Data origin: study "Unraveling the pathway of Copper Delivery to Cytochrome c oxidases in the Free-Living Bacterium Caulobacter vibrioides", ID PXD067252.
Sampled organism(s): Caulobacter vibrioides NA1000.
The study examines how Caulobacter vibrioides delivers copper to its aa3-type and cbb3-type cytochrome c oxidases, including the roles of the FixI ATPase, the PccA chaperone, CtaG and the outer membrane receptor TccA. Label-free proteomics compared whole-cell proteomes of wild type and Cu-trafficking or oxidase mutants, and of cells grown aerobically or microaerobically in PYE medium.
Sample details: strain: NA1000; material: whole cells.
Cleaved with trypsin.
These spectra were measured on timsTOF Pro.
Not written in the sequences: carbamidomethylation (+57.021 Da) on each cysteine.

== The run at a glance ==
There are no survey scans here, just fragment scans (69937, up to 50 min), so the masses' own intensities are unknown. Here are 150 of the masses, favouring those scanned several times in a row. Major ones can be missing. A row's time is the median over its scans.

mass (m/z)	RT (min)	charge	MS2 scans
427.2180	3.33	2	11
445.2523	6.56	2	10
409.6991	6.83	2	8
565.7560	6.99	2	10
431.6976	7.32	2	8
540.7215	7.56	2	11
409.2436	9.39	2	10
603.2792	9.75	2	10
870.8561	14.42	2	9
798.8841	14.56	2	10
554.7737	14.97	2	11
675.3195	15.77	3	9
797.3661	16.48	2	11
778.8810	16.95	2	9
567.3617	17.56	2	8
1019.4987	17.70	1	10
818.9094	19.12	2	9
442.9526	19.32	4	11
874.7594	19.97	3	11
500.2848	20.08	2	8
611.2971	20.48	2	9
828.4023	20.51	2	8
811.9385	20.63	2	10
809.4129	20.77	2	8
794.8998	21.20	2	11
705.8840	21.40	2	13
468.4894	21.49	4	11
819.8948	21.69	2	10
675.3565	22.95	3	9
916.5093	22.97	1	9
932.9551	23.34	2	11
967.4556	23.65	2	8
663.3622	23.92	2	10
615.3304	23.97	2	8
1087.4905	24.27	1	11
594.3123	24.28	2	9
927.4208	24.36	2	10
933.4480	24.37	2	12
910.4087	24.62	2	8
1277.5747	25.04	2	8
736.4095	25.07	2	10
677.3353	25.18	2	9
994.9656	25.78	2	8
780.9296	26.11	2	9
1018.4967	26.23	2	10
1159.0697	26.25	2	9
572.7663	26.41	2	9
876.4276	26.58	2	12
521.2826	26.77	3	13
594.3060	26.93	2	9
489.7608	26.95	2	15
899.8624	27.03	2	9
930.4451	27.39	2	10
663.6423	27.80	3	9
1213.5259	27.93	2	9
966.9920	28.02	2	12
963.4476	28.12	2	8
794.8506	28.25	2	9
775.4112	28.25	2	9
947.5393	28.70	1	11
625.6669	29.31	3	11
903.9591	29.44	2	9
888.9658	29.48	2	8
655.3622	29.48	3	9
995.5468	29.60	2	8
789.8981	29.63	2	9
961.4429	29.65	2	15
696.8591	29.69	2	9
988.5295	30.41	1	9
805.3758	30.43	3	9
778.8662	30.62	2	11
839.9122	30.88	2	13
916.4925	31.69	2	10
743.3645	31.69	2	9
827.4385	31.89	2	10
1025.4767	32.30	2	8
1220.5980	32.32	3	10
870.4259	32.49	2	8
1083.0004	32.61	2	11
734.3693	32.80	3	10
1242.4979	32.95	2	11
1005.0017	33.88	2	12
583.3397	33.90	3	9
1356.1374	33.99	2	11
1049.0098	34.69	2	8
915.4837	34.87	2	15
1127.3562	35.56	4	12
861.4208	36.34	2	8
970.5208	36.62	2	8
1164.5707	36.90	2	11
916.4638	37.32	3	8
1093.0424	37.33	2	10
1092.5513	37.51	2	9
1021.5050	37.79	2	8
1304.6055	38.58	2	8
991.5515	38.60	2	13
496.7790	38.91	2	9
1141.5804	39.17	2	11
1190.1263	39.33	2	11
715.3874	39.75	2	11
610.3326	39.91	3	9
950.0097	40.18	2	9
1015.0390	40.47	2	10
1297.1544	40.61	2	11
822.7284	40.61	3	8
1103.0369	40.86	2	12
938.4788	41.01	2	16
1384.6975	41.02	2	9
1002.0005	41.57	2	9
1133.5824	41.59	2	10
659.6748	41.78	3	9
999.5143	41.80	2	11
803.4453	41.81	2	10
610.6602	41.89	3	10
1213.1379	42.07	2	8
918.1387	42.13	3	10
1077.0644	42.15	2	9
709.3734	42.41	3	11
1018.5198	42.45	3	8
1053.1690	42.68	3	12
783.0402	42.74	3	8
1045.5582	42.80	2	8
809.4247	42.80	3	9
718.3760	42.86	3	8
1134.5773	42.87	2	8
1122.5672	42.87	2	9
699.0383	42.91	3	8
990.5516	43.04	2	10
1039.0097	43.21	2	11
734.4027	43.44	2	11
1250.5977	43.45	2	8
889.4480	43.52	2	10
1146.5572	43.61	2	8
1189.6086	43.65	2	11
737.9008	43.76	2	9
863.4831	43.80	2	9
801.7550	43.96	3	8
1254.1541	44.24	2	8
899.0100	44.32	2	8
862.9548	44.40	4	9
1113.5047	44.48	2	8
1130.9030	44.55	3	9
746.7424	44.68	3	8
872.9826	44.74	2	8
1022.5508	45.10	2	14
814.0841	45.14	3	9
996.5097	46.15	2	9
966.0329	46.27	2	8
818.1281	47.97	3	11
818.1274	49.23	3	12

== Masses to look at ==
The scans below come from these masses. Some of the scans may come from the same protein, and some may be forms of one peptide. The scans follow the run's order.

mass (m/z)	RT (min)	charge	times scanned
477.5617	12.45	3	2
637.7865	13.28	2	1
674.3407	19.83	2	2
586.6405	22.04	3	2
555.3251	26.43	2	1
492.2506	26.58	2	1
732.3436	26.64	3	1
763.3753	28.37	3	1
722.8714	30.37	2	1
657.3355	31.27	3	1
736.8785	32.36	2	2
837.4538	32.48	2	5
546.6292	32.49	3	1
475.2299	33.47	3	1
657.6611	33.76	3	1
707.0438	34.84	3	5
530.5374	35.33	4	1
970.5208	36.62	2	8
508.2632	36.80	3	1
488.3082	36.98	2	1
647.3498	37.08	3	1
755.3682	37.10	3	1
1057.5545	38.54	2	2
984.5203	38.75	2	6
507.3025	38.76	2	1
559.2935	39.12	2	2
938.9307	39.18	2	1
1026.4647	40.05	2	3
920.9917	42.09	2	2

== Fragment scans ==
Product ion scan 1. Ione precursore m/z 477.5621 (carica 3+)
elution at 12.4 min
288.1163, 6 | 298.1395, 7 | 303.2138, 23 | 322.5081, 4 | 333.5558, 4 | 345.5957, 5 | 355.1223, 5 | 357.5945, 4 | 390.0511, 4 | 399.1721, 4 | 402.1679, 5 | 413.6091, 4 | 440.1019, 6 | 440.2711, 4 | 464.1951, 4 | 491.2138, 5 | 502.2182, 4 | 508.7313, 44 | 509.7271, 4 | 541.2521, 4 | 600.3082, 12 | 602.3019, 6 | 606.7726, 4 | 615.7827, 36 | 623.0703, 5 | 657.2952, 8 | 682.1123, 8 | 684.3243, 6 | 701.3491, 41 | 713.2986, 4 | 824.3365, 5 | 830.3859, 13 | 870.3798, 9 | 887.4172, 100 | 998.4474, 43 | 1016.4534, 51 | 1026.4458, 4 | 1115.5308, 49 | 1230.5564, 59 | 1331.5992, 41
Ions assigned:
y7	887.42
y10	1230.56
y8	1016.45
y9	1115.53
y8(2+)	508.73
y8-18	998.45
y5	701.35
y11	1331.60
y10(2+)	615.78
y2	303.21
y6	830.39
y4	600.31
y7-17	870.38
y11-18(2+)	657.30
b3-18	298.14
y5-17	684.32
internal GET	288.12
y10-18(2+)	606.77
y3	440.27
Sequences that fit:
* VTDVEGETCHKR (confidence 0.99)

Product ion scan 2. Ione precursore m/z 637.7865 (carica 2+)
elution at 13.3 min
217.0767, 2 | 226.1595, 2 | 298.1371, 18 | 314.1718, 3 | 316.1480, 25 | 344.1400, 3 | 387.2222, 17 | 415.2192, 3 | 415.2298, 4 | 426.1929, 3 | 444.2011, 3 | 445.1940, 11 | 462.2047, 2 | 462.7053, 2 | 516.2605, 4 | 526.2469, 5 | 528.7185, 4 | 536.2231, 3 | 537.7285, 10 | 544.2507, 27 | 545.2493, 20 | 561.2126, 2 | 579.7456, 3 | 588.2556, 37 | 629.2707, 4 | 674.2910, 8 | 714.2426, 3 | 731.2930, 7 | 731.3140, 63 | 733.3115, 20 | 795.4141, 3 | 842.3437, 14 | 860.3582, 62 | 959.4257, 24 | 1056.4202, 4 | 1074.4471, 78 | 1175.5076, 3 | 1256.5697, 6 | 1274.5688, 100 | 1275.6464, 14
Compared with scan 1, the neutral mass is about 156.11 Da lighter. Shifted by that mass: scan 1's y4 to 444.20 (y3 here), y5 to 545.25 (y4 here), y6 to 674.29 (y5 here), y7 to 731.31 (y6 here), y8 to 860.36 (y7 here).
Ions assigned:
precursor	1274.57
y9	1074.45
y6	731.31
y7	860.36
y10(2+)	588.26
b3	316.15
y8	959.43
y4	545.25
b3-18	298.14
a4	387.22
y7-18	842.34
internal TDVE	445.19
y9(2+)	537.73
y5	674.29
b5-18	526.25
precursor-17(2+)	629.27
y9-18(2+)	528.72
b4	415.22
y3	444.20
y10	1175.51
y3-18	426.19
y10-17(2+)	579.75
Sequences that fit:
* VTDVEGETCHK (confidence 0.99)

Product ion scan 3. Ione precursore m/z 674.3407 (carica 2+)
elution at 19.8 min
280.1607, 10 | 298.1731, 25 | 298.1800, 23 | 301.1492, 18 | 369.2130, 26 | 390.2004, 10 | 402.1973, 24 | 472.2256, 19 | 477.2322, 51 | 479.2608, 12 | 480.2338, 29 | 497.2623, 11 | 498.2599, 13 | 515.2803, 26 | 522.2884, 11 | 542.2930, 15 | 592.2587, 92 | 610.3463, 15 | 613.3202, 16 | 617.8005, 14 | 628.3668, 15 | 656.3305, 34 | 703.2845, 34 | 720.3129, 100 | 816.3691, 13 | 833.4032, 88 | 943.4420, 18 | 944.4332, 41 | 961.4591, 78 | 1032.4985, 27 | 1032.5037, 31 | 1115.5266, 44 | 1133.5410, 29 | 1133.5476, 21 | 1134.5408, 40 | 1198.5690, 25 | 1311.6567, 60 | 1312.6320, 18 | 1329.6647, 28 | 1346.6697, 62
Ions assigned:
y6	720.31
y5	592.26
y7	833.40
y8	961.46
y4	477.23
y10-18	1115.53
y8-17	944.43
y10 isotope	1134.54
y6-17	703.28
y10	1133.54
y9	1032.50
b5	515.28
b4-18	369.21
b3-18	298.17
internal TTAQ	402.20
y8-18(2+)	472.23
internal TAQ	301.15
y8-18	943.44
b6	628.37
y11(2+)	617.80
b5-17	498.26
y7-17	816.37
y3	390.20
Sequences that fit:
* LTTAQIQDSQDK (confidence 0.99)

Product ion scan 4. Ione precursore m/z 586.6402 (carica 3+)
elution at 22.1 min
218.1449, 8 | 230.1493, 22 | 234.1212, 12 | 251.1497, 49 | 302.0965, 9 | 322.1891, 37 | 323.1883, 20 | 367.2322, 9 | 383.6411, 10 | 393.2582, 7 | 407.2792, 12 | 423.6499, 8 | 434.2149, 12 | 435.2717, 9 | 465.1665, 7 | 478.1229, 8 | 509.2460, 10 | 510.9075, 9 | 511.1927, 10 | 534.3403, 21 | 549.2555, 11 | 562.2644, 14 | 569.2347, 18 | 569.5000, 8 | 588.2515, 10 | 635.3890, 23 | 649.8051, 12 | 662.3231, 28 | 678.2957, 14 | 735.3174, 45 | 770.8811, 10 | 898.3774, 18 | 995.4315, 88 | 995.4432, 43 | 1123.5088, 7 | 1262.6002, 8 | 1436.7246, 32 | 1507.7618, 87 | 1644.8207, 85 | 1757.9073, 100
Ions assigned:
precursor	1757.91
y9	995.43
y14	1507.76
y15	1644.82
b2	251.15
y7	735.32
b3	322.19
y13	1436.72
y12(2+)	662.32
b6	635.39
internal TK	230.15
b5	534.34
y8	898.38
y6	678.30
y10(2+)	562.26
a4	407.28
y5	549.26
b14(2+)	770.88
internal GED	302.10
b4	435.27
Sequences that fit:
* LHAIVTKPYGEDSEAK (confidence 0.99)

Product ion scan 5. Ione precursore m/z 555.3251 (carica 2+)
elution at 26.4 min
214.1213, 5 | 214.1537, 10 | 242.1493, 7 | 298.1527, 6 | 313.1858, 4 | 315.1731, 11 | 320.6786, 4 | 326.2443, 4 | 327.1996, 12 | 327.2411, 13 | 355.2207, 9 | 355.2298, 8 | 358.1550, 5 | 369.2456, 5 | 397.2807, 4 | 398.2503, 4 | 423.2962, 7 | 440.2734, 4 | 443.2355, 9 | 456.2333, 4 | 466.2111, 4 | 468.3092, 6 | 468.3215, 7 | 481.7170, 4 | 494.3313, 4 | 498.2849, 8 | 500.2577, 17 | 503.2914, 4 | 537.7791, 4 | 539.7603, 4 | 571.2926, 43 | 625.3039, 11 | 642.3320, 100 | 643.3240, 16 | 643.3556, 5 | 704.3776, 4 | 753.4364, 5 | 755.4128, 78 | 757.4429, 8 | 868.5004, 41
Ions assigned:
y7	642.33
y8	755.41
y6	571.29
y9	868.50
y5	500.26
a4	327.24
y7-17	625.30
y3	315.17
a3	214.15
y4	443.24
b4	355.23
b3	242.15
b5	468.32
y3-17	298.15
internal LAAG	313.19
internal VIL	326.24
internal AVIL	397.28
Sequences that fit:
* AAVILAAGQGT(-h2o)R (confidence 0.85)

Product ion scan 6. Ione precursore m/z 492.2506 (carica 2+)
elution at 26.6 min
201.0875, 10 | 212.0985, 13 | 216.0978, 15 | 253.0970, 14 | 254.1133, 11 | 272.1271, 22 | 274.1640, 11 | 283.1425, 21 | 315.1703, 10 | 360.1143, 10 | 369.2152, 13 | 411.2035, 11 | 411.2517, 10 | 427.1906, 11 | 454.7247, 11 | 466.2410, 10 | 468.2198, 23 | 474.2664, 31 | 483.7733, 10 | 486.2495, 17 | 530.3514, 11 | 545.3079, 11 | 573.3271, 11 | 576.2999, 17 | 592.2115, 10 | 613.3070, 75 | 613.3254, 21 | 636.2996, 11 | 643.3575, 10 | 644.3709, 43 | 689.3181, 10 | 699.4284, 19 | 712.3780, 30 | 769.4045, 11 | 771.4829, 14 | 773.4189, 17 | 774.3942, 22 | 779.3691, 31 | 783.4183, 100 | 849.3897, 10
Ions assigned:
y6	783.42
y4	613.31
y5	712.38
y3-17	468.22
b3	272.13
b3-18	254.11
b2	201.09
Sequences that fit:
* AEAVQYFR (confidence 0.40)

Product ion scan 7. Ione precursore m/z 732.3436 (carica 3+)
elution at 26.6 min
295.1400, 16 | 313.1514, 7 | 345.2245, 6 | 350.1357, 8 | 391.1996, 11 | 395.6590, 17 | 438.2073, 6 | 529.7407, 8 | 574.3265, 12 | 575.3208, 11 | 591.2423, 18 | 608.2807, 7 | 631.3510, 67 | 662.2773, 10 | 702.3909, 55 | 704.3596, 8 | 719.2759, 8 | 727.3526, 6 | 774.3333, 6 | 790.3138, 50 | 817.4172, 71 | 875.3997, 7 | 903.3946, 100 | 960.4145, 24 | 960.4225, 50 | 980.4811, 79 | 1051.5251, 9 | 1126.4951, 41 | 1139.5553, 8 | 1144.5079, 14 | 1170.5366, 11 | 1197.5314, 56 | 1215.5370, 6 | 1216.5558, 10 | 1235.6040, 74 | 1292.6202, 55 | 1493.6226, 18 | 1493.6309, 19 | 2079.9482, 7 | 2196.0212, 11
Ions assigned:
b8	903.39
y9	980.48
y12	1235.60
y8	817.42
y6	631.35
b12-18	1197.53
y13	1292.62
y7	702.39
b7	790.31
b9	960.42
b11-18	1126.50
b14	1493.63
b7(2+)	395.66
b11	1144.51
y5	574.33
y10	1051.53
b6	719.28
internal AYD	350.14
a8	875.40
internal GPSA	313.15
b12(2+)	608.28
b15-17(2+)	774.33
b12	1215.54
y3	345.22
Sequences that fit:
* CGDRETAIGPSAYDAGTQAVR (confidence 0.99)

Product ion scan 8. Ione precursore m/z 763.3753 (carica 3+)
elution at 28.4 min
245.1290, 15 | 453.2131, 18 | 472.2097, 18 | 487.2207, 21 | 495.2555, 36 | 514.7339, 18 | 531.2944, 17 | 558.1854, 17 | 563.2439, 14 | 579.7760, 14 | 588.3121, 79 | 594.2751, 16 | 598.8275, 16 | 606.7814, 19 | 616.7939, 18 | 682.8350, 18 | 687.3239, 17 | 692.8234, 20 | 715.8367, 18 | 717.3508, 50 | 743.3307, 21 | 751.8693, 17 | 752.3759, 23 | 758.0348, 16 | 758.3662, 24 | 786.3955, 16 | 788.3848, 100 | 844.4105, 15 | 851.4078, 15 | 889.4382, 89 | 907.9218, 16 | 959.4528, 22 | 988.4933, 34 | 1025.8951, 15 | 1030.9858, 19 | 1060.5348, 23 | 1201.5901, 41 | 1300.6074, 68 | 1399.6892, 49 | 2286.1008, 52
Ions assigned:
y8	788.38
y9	889.44
y6	588.31
b12	1300.61
y7	717.35
b13	1399.69
y10	988.49
b11-17(2+)	606.78
y5	531.29
b18(2+)	907.92
b15(2+)	786.40
b2	245.13
b10(2+)	579.78
Sequences that fit:
* PFKPQNMSNNAAVTAEGGEIGR (confidence 0.90)

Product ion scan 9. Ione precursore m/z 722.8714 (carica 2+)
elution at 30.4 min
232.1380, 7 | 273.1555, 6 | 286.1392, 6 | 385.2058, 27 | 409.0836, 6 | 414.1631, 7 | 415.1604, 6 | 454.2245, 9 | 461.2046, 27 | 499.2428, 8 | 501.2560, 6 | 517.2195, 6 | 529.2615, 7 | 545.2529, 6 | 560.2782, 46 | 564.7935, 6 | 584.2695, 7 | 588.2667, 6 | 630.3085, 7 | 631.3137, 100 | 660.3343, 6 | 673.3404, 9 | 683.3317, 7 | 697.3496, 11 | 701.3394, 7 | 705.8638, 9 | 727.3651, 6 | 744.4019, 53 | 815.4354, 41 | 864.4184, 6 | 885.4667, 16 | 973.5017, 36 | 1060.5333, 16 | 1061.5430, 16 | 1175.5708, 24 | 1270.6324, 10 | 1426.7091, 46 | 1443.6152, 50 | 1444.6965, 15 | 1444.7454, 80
Ions assigned:
y6	631.31
precursor	1444.75
y7	744.40
y5	560.28
y8	815.44
y10	973.50
y4	461.20
b4	385.21
y12	1175.57
y11 isotope	1061.54
b10	885.47
y11	1060.53
b14	1270.63
y14(2+)	673.34
b5-18	454.22
b8-18	683.33
b6	529.26
b7	630.31
b8	701.34
y2	232.14
internal GID	286.14
y7-17	727.37
Sequences that fit:
* VGIDSGTALAVNN(deam)GR (confidence 0.90)
* VGIDSGTALAVN(deam)NGR (confidence 0.05)
Too few site-determining ions to place the modification firmly.

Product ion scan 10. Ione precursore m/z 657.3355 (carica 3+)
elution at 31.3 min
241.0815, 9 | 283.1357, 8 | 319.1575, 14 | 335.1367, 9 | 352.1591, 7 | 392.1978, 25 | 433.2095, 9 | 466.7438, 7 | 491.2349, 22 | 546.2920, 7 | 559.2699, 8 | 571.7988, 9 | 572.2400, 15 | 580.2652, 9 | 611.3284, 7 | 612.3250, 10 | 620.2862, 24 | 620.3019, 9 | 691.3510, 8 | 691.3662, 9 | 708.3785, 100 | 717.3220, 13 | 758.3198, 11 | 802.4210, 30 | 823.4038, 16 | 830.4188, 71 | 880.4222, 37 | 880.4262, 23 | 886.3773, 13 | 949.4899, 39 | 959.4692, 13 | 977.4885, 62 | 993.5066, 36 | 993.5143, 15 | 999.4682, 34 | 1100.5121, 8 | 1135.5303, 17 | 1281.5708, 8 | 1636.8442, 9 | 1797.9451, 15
Ions assigned:
y7	708.38
b7	830.42
b8	977.49
a8	949.49
a7	802.42
b5	620.29
y9	880.43
b4	491.23
y8	823.40
y10	993.51
b6	717.32
b8-18	959.47
internal FLGD	433.21
b3	335.14
y7-17	691.35
y6	611.33
Sequences that fit:
* NGYREPLFLGDPANHAAK (confidence 0.99)

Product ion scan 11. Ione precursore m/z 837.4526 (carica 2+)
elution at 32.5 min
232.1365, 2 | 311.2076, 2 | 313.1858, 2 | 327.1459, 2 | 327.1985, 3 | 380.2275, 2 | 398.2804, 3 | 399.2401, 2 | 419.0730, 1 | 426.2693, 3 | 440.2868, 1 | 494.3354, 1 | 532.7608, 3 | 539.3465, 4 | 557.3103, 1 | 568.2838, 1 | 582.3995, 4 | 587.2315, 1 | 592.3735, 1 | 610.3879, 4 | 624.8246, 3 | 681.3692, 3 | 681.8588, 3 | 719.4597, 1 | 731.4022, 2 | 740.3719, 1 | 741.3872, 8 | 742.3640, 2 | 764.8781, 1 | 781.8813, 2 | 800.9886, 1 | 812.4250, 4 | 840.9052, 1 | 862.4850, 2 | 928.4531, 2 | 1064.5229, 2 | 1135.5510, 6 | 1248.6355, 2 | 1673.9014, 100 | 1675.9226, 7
Ions assigned:
precursor	1673.90
y7	741.39
y11	1135.55
b7	610.39
b6	539.35
a7	582.40
y8	812.43
y12(2+)	624.82
b5	426.27
y13(2+)	681.37
y10(2+)	532.76
y10	1064.52
y2	232.14
y12	1248.64
b4	313.19
b9	862.49
y11(2+)	568.28
b7-18	592.37
y5	557.31
Sequences that fit:
* GGVVLLAHDAPSPVEGR (confidence 0.99)

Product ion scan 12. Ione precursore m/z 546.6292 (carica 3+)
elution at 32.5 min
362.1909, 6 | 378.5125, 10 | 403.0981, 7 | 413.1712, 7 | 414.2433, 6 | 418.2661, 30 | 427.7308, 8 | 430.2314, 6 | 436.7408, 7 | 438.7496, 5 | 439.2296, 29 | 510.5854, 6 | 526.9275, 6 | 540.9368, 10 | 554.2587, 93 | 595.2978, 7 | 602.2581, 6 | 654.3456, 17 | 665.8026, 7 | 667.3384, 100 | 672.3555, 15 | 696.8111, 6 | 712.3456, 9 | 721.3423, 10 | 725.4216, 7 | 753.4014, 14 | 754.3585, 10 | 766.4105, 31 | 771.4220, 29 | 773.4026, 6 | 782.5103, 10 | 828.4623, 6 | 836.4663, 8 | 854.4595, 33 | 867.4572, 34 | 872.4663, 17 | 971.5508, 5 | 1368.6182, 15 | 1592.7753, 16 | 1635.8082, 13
Ions assigned:
y5	667.34
y4	554.26
y7	867.46
b8-18	854.46
y6	766.41
y3	439.23
b7	771.42
b8	872.47
b6-18	654.35
b6	672.36
b7-18	753.40
b8-18(2+)	427.73
b8(2+)	436.74
b9	971.55
Sequences that fit:
* IKDVESVTVIDYTR (confidence 0.90)

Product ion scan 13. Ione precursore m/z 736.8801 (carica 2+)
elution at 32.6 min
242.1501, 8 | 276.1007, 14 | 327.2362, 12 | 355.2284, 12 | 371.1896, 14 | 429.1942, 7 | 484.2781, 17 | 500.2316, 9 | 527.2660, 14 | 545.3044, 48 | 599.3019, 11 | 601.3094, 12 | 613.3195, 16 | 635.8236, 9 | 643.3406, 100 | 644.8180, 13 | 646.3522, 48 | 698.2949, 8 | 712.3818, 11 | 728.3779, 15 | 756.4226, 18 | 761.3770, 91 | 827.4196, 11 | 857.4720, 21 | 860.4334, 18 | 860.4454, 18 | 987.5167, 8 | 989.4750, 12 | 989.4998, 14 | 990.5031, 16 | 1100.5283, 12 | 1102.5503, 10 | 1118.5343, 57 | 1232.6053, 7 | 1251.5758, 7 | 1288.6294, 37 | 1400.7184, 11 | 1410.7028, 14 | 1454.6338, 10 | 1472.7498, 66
Ions assigned:
y7	761.38
y10	1118.53
y5	545.30
y6	646.35
y12	1288.63
y8	860.45
b5	484.28
y9 isotope	990.50
b6	613.32
precursor-17(2+)	728.38
internal TPAT	371.19
y9	989.50
y12(2+)	644.82
b4	355.23
y10-18	1100.53
b7	712.38
b8	827.42
y12-18(2+)	635.82
b3	242.15
Sequences that fit:
* AIGLEEVDTPATTR (confidence 0.99)

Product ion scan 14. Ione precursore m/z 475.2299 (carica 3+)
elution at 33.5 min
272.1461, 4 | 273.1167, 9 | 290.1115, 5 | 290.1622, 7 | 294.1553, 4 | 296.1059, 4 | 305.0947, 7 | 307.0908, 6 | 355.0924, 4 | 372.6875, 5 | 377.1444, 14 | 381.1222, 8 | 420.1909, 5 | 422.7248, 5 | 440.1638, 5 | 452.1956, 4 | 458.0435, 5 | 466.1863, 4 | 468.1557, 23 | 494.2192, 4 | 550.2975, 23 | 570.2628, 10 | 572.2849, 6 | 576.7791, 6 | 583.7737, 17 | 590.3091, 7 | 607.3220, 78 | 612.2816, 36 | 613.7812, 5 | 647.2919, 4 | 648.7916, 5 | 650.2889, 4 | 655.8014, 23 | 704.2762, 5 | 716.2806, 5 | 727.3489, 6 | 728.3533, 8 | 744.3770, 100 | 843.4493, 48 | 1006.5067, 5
Ions assigned:
y6	744.38
y5	607.32
y7	843.45
y10(2+)	612.28
y4	550.30
y11(2+)	655.80
internal SGCY	468.16
y9(2+)	583.77
y2-17	273.12
internal GCY	381.12
y6-17	727.35
y8	1006.51
y3-17	420.19
y6(2+)	372.69
y11-17(2+)	647.29
internal VHG	294.16
Sequences that fit:
* ISGCYVHGLFDR (confidence 0.99)

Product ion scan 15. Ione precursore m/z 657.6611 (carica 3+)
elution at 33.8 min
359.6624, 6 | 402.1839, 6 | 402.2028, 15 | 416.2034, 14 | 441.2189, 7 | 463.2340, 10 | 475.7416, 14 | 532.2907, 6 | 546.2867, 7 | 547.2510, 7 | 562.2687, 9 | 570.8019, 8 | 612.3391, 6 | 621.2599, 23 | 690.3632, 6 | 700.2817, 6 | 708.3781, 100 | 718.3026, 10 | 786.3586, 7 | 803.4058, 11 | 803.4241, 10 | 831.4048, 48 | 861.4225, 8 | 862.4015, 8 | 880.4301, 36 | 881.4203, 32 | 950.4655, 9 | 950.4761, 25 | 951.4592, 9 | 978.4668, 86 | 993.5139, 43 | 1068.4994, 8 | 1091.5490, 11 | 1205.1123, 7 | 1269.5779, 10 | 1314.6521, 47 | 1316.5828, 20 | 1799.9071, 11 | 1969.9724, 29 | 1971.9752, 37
Compared with scan 10, the neutral mass is about 0.98 Da heavier. Recurring here: scan 10's y7, y9 and y10. Moved by the same mass: that scan's b5 to 621.26, b6 to 718.30, b7 to 831.40, b8 to 978.47.
Ions assigned:
y7	708.38
b8	978.47
b7	831.40
y10	993.51
y9	880.43
a8	950.48
b5	621.26
b7(2+)	416.20
b9	1091.55
a7	803.41
b6	718.30
y11(2+)	570.80
y9-18	862.40
b9(2+)	546.29
b6(2+)	359.66
Sequences that fit:
* N(deam)GYREPLFLGDPANHAAK (confidence 0.80)

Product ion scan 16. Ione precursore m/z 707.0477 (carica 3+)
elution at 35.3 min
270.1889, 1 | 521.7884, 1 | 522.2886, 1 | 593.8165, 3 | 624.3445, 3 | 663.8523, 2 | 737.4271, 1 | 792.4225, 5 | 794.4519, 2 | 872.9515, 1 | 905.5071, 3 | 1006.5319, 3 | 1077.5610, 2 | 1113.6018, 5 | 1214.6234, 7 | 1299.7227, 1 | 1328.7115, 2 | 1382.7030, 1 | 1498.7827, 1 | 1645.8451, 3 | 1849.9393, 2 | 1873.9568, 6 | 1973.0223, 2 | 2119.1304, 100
Ions assigned:
precursor	2119.13
b12	1214.62
b18	1873.96
y10	1113.60
y7	792.42
b10	1006.53
b16	1645.85
y8	905.51
b6	624.34
b19	1973.02
y18	1849.94
b8	794.45
b11	1077.56
y9(2+) isotope	522.29
b15	1498.78
b7	737.43
y9(2+)	521.79
y13	1382.70
b17(2+)	872.95
b2	270.19
Sequences that fit:
* LRPGAEIGPDAHIGNFVEVK (confidence 0.99)

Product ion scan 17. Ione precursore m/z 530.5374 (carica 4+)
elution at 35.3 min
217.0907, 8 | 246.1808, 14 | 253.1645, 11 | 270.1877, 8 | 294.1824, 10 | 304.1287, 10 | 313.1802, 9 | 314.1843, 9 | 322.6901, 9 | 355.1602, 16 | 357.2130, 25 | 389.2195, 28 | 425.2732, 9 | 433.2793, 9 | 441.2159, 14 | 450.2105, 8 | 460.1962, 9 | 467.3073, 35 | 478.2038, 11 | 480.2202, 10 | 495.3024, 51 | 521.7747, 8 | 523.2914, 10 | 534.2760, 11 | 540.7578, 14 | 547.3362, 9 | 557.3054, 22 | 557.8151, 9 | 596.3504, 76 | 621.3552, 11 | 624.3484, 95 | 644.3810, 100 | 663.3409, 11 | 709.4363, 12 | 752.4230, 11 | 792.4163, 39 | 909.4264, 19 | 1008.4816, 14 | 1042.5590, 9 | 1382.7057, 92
The same neutral mass as scan 16, at another charge and at about the same time. The peaks in common include scan 16's b2, b6, y7 and y13.
Ions assigned:
b6	624.35
y13	1382.71
a6	596.35
b5	495.30
y7	792.42
a5	467.31
b8-17(2+)	389.22
y3-18	357.21
y10(2+)	557.31
internal PGAE	355.16
y2	246.18
b2-17	253.16
y5	621.36
y12(2+)	663.34
y9	1042.56
y9(2+)	521.77
b2	270.19
Sequences that fit:
* LRPGAEIGPDAHIGNFVEVK (confidence 0.99)

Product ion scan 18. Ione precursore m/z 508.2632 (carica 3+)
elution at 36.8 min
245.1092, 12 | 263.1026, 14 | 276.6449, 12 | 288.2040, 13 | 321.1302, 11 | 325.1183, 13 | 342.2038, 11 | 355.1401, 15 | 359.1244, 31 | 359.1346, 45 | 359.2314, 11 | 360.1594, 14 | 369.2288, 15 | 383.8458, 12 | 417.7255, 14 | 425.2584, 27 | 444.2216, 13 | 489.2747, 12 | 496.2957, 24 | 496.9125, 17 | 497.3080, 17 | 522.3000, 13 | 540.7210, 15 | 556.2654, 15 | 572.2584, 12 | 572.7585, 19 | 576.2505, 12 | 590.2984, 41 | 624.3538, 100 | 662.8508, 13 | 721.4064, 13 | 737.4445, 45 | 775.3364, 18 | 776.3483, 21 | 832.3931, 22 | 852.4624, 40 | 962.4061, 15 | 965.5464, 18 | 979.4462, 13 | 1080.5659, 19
Ions assigned:
y5	624.35
internal GWD	359.13
y6	737.44
y7	852.46
y3	425.26
y4	496.30
y9	1080.57
y8	965.55
y7-18(2+)	417.73
y2	288.20
Sequences that fit:
* AQGWDIDLQAHLR (confidence 0.99)

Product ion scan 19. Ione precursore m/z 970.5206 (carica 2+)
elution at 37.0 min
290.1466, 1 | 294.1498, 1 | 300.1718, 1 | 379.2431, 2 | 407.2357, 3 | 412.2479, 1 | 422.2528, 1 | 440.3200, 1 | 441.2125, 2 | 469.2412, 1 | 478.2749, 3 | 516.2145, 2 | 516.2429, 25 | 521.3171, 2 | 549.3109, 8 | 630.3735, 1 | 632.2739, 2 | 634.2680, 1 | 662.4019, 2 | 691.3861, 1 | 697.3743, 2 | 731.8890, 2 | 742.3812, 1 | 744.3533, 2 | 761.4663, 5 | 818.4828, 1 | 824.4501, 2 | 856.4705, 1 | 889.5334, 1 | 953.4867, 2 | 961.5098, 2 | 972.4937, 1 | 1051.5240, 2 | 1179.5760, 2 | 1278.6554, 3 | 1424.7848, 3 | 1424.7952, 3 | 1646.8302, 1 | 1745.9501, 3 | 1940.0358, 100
Ions assigned:
precursor	1940.04
y4	516.24
b6	549.31
b8	761.47
y17	1745.95
b15	1424.80
b4	407.24
y12	1278.66
b5	478.27
precursor-18(2+)	961.51
b7	662.40
y6	744.35
y9	1051.52
a6	521.32
y14(2+)	731.89
y11	1179.58
a4	379.24
b9	818.48
b10	889.53
y2	290.15
Sequences that fit:
* GHVIAALVGAHAVLDPEDR (confidence 0.99)

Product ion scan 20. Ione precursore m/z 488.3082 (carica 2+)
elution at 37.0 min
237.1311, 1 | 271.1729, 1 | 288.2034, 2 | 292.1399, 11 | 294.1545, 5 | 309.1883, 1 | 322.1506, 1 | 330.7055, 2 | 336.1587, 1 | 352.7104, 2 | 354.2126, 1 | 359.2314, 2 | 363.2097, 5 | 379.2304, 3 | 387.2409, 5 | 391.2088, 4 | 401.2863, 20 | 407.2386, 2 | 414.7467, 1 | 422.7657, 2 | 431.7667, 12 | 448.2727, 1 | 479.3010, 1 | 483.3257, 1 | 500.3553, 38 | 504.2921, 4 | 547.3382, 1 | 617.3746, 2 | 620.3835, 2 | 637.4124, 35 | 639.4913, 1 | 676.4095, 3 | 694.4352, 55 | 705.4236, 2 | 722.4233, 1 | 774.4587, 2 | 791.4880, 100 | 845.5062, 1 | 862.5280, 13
Ions assigned:
y7	791.49
y6	694.44
y4	500.36
y5	637.41
y3	401.29
y8	862.53
y8(2+)	431.77
internal PGH	292.14
internal GHV	294.15
internal PGHVL	504.29
internal PGHV	391.21
internal PGHVLL	617.37
y7-17	774.46
internal GHVL	407.24
y5-17	620.38
y2	288.20
y4-17	483.33
precursor-18(2+)	479.30
y8-17	845.51
y2-17	271.17
Sequences that fit:
* LAPGHVLLR (confidence 0.99)

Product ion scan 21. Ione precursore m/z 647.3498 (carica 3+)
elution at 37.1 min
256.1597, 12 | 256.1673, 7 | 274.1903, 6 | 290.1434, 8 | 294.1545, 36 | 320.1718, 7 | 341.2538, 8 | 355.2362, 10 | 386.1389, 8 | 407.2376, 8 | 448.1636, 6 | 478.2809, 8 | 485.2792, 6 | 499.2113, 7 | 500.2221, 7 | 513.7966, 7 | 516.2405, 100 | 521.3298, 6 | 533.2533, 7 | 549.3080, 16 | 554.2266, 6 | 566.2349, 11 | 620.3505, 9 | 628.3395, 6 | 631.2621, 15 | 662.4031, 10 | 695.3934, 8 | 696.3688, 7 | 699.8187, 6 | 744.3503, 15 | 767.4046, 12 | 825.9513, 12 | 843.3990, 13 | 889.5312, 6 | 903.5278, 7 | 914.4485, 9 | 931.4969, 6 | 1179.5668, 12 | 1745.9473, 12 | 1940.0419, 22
The same neutral mass as scan 19, in a different charge state and at about the same time. Shared peaks include scan 19's b6, b7, b10, y2, y4, y6, y11 and y17.
Ions assigned:
y4	516.24
b3	294.15
precursor	1940.04
b6	549.31
y6	744.35
y5	631.26
b17(2+)	825.95
y17	1745.95
y15(2+)	767.40
y11	1179.57
b7	662.40
y8	914.45
b5	478.28
y2	290.14
b4	407.24
internal IAA	256.17
y4-17	499.21
b11(2+)	513.80
y13(2+)	696.37
b10	889.53
y18(3+)	628.34
Sequences that fit:
* GHVIAALVGAHAVLDPEDR (confidence 0.99)

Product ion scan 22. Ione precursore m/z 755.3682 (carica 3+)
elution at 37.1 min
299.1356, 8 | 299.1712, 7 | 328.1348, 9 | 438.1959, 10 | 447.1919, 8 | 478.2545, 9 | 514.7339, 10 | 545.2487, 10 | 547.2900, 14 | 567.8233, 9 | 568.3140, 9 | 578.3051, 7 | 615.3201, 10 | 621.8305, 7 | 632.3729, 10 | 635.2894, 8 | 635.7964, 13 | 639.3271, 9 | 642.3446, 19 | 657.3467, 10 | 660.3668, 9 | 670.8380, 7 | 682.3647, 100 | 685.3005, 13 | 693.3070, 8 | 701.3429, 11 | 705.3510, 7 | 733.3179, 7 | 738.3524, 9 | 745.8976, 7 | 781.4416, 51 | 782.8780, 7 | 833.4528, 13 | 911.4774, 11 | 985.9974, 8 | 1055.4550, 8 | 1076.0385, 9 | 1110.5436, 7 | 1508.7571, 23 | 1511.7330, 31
Ions assigned:
y6	682.36
y7	781.44
b11(2+)	635.29
b9	1055.46
b14-18(2+)	782.88
Sequences that fit:
* NDNAKGEYYLTDVVGLAHER (confidence 0.60)

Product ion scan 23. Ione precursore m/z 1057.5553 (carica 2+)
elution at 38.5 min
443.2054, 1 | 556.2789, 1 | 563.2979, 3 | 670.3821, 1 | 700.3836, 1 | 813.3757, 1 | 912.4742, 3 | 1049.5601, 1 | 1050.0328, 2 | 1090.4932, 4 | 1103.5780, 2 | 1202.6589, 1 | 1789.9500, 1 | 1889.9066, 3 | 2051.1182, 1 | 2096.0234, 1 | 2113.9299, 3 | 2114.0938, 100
Ions assigned:
y5	563.30
b9	912.47
y11	1103.58
b5	556.28
y12	1202.66
b8	813.38
b4	443.21
Sequences that fit:
* AFSHLEGAVVGEGALIGPYAR (confidence 0.90)

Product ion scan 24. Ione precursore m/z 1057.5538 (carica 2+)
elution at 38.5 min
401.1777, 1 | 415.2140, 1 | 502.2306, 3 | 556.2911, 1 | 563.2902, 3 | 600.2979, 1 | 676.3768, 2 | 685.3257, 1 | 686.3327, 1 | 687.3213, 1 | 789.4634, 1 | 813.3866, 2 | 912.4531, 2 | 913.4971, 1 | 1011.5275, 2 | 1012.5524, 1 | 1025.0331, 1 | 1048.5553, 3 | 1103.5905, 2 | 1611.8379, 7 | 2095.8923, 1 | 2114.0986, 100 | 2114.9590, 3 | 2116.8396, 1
The same precursor as scan 23 and at about the same time. Recurring here: scan 23's b5, b8, b9, y5 and y11.
Ions assigned:
precursor	2114.10
y5	563.29
precursor-18(2+)	1048.56
b9	912.45
y6	676.38
b8	813.39
y11	1103.59
b10	1011.53
b5	556.29
b6	685.33
y7	789.46
Sequences that fit:
* AFSHLEGAVVGEGALIGPYAR (confidence 0.90)

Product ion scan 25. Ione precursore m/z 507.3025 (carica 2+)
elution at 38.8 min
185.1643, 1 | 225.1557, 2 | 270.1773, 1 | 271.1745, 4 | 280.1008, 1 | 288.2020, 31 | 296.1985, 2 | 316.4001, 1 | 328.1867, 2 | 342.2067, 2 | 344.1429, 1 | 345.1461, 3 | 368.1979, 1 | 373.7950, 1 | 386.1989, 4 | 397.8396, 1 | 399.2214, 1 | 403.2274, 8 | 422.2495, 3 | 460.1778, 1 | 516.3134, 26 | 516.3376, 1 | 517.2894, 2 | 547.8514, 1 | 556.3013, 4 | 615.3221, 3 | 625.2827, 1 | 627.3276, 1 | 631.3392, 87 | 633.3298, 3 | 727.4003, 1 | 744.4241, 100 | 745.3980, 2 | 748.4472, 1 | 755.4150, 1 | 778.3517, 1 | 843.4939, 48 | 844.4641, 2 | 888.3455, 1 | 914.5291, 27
Ions assigned:
y6	744.42
y5	631.34
y7	843.49
y2	288.20
y8	914.53
y4	516.31
y3	403.23
y2-17	271.17
y3-17	386.20
y7(2+)	422.25
internal VID	328.19
b3	270.18
y6-17	727.40
internal AVID	399.22
internal DLD	344.14
Sequences that fit:
* VAVIDLDLR (confidence 0.99)

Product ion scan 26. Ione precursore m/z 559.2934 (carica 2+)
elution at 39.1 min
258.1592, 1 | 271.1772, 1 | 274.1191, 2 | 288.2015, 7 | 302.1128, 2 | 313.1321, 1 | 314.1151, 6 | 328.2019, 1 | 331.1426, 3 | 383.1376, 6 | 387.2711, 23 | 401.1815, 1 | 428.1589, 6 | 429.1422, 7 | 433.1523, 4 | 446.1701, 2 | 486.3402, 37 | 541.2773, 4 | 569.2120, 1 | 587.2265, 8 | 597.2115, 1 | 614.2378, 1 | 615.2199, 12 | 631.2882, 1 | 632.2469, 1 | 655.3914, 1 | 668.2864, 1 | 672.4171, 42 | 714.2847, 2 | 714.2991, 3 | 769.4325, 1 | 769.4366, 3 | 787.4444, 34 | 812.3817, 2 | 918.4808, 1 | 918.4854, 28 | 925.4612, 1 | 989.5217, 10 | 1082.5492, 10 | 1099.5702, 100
Ions assigned:
y5	672.42
y4	486.34
y6	787.44
y7	918.49
y3	387.27
b5-17	615.22
y8	989.52
b4-17	429.14
y2	288.20
b4-18	428.16
b3-17	314.12
internal MDW	433.15
b3	331.14
y6-18	769.44
internal DW-28	274.12
b6-17	714.28
b7-18	812.38
internal DW	302.11
b4	446.17
y2-17	271.18
internal DWV	401.18
b3-18	313.13
b5	632.25
b5-18	614.24
y5-17(2+)	328.20
y5-17	655.39
b8-18	925.46
Sequences that fit:
* QAMDWVVLR (confidence 0.99)

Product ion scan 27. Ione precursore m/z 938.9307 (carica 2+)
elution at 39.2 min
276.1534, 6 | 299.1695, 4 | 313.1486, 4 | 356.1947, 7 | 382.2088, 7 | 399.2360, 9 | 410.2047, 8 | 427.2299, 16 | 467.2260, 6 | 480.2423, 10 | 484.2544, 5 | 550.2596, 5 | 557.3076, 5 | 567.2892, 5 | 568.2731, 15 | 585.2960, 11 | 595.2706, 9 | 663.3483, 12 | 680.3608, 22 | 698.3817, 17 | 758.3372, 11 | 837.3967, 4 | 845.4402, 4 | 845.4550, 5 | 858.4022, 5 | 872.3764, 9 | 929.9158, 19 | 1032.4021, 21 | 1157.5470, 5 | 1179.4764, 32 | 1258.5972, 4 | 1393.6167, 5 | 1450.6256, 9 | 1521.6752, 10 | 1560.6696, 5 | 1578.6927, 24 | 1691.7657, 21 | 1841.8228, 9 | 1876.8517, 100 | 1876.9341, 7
Ions assigned:
precursor	1876.85
y9	1179.48
y14	1578.69
b8-18	680.36
y15	1691.77
y8	1032.40
precursor-18(2+)	929.92
b8	698.38
b5	427.23
b7-17	568.27
b7	585.30
y6	758.34
y4	480.24
y13	1521.68
y5	595.27
y12	1450.63
a5	399.24
y7	872.38
b5-17	410.20
b4	356.19
b6-17	467.23
y2	276.15
y14-18	1560.67
b6	484.25
y11	1393.62
b7-18	567.29
b9	845.46
y15-18(2+)	837.40
b3	299.17
Sequences that fit:
* ANIGAGTIFCNYDGFEK (confidence 0.99)

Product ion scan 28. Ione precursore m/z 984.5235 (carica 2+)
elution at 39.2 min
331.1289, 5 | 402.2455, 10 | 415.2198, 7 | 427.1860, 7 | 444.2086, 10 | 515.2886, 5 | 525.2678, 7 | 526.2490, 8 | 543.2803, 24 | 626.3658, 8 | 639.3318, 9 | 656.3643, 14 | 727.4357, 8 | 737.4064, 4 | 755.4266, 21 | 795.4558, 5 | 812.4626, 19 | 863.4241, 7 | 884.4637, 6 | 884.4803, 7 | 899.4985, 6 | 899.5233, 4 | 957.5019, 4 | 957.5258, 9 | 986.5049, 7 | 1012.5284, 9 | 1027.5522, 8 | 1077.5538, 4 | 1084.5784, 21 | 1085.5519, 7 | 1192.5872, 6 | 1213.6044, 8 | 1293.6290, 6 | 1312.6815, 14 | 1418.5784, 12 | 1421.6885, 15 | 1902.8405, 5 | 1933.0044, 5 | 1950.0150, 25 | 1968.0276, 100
Ions assigned:
precursor	1968.03
b5	543.28
b7	755.43
y11	1084.58
y7	812.46
b6	656.36
y13	1312.68
y3	402.25
b4	444.21
b10	1012.53
b6-17	639.33
b5-17	526.25
y5-18	626.37
y10	1027.55
a7	727.44
y12	1213.60
b5-18	525.27
b8	884.48
b4-17	427.19
internal SDLV	415.22
y8	899.50
b3	331.13
b7-18	737.41
Sequences that fit:
* QSDLVIVEGAGSPAEINLR (confidence 0.99)

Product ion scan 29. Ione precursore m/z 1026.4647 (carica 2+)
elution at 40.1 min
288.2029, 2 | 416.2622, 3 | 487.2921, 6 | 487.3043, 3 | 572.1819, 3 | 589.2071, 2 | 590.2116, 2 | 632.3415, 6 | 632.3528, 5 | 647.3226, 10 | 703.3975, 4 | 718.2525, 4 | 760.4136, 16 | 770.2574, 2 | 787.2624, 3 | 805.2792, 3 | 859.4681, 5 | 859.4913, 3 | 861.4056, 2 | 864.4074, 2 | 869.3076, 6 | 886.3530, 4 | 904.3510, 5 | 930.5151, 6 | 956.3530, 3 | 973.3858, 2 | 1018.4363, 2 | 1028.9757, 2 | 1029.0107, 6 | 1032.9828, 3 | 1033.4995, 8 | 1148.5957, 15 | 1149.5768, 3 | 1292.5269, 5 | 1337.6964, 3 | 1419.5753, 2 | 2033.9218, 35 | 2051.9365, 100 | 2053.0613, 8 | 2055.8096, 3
Ions assigned:
precursor	2051.94
y7	760.41
y11	1148.60
y6	647.32
y9	930.52
b8	904.35
b12	1292.53
b8-18	886.35
b6	718.25
b7	805.28
b7-18	787.26
b5-17	572.18
y5	487.30
y4	416.26
y8	859.49
b9-18	973.39
b5	589.21
y2	288.20
Sequences that fit:
* QTDDEESVSMAVLCAGALR (confidence 0.90)

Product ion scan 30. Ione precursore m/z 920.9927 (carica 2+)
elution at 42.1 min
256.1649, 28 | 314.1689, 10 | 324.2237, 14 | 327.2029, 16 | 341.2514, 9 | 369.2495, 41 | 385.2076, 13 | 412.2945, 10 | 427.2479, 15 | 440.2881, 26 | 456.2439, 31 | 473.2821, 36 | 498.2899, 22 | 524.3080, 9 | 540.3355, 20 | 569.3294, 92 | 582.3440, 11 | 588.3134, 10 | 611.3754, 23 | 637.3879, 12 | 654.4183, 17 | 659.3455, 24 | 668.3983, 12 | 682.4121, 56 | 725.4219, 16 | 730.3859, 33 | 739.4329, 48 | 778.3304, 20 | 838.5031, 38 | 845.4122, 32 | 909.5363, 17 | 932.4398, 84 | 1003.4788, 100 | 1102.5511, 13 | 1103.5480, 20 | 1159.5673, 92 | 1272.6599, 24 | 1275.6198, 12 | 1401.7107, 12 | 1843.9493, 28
Ions assigned:
y10	1003.48
y12	1159.57
b6	569.33
y9	932.44
b7	682.41
b8	739.43
b4	369.25
b9	838.50
y4	473.28
y7	730.39
y8	845.41
b3	256.16
b5	440.29
y6	659.35
y13	1272.66
b10	909.54
a7	654.42
y11	1102.55
y14	1401.71
a5	412.29
internal LAE	314.17
y5	588.31
Sequences that fit:
* AALLAELGVASDAADQAVR (confidence 0.99)

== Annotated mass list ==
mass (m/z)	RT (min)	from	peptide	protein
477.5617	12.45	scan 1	VTDVEGETCHKR	Two-component response regulator (A0A0H3CD37)
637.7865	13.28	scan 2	VTDVEGETCHK	Two-component response regulator (A0A0H3CD37)
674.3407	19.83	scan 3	LTTAQIQDSQDK	Two-component response regulator (A0A0H3CD37)
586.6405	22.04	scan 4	LHAIVTKPYGEDSEAK	Two-component response regulator (A0A0H3CD37)
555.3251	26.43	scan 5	AAVILAAGQGT(-h2o)R	glmU
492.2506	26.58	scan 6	AEAVQYFR (only a guess)	BatA-related transmembrane protein (A0A0H3CAB1), if the peptide is right
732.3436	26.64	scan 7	CGDRETAIGPSAYDAGTQAVR	Two-component response regulator (A0A0H3CD37)
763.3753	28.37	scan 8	PFKPQNMSNNAAVTAEGGEIGR	cobQ
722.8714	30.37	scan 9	VGIDSGTALAVNN(deam)GR (site uncertain)	Two-component response regulator (A0A0H3CD37)
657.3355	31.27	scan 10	NGYREPLFLGDPANHAAK	Two-component response regulator (A0A0H3CD37)
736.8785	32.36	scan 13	AIGLEEVDTPATTR	Two-component response regulator (A0A0H3CD37)
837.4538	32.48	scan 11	GGVVLLAHDAPSPVEGR	BatA-related transmembrane protein (A0A0H3CAB1)
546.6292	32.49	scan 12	IKDVESVTVIDYTR	Two-component response regulator (A0A0H3CD37)
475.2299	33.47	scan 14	ISGCYVHGLFDR	a variant or close relative of cobQ
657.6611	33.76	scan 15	N(deam)GYREPLFLGDPANHAAK (uncertain)	Two-component response regulator (A0A0H3CD37), if the peptide is right
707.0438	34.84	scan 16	LRPGAEIGPDAHIGNFVEVK	glmU
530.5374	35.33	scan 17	LRPGAEIGPDAHIGNFVEVK	glmU
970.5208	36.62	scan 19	GHVIAALVGAHAVLDPEDR	cobQ
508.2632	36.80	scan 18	AQGWDIDLQAHLR	cobQ
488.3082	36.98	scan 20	LAPGHVLLR	glmU
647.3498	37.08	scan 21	GHVIAALVGAHAVLDPEDR	cobQ
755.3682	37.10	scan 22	NDNAKGEYYLTDVVGLAHER (uncertain)	glmU, if the peptide is right
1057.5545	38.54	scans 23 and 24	AFSHLEGAVVGEGALIGPYAR	glmU
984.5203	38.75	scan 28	QSDLVIVEGAGSPAEINLR	cobQ
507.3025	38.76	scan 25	VAVIDLDLR	mipZ
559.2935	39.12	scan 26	QAMDWVVLR	mipZ
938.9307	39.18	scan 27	ANIGAGTIFCNYDGFEK	glmU
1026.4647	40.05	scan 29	QTDDEESVSMAVLCAGALR	Two-component response regulator (A0A0H3CD37)
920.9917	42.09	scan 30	AALLAELGVASDAADQAVR	cobQ

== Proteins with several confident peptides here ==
- Scans 1, 2, 3, 4, 7, 9, 10, 12, 13 and 29: 10 peptides of Two-component response regulator (CCNA_02783, A0A0H3CD37). These scans cover residues 18-31, 64-75, 106-121, 154-186, 205-230, 350-368 and 429-449 of its 508 residues. Scan 15 may belong here too.
- Scans 5, 16, 17, 20, 23, 24 and 27: 5 peptides of Bifunctional protein GlmU (glmU, B8GYT1). These scans cover residues 13-24, 154-162, 304-344 and 369-385 of its 462 residues. Scan 22 may belong here too.
- Scans 8, 14, 18, 19, 21, 28 and 30: 6 peptides of Cobyric acid synthase (cobQ, A0A0H3CBF6) or of its close relatives.
- Scans 25 and 26: 2 peptides of Division plane positioning ATPase MipZ (mipZ, A0A0H3CA70). These scans cover residues 36-44 and 177-185 of its 278 residues.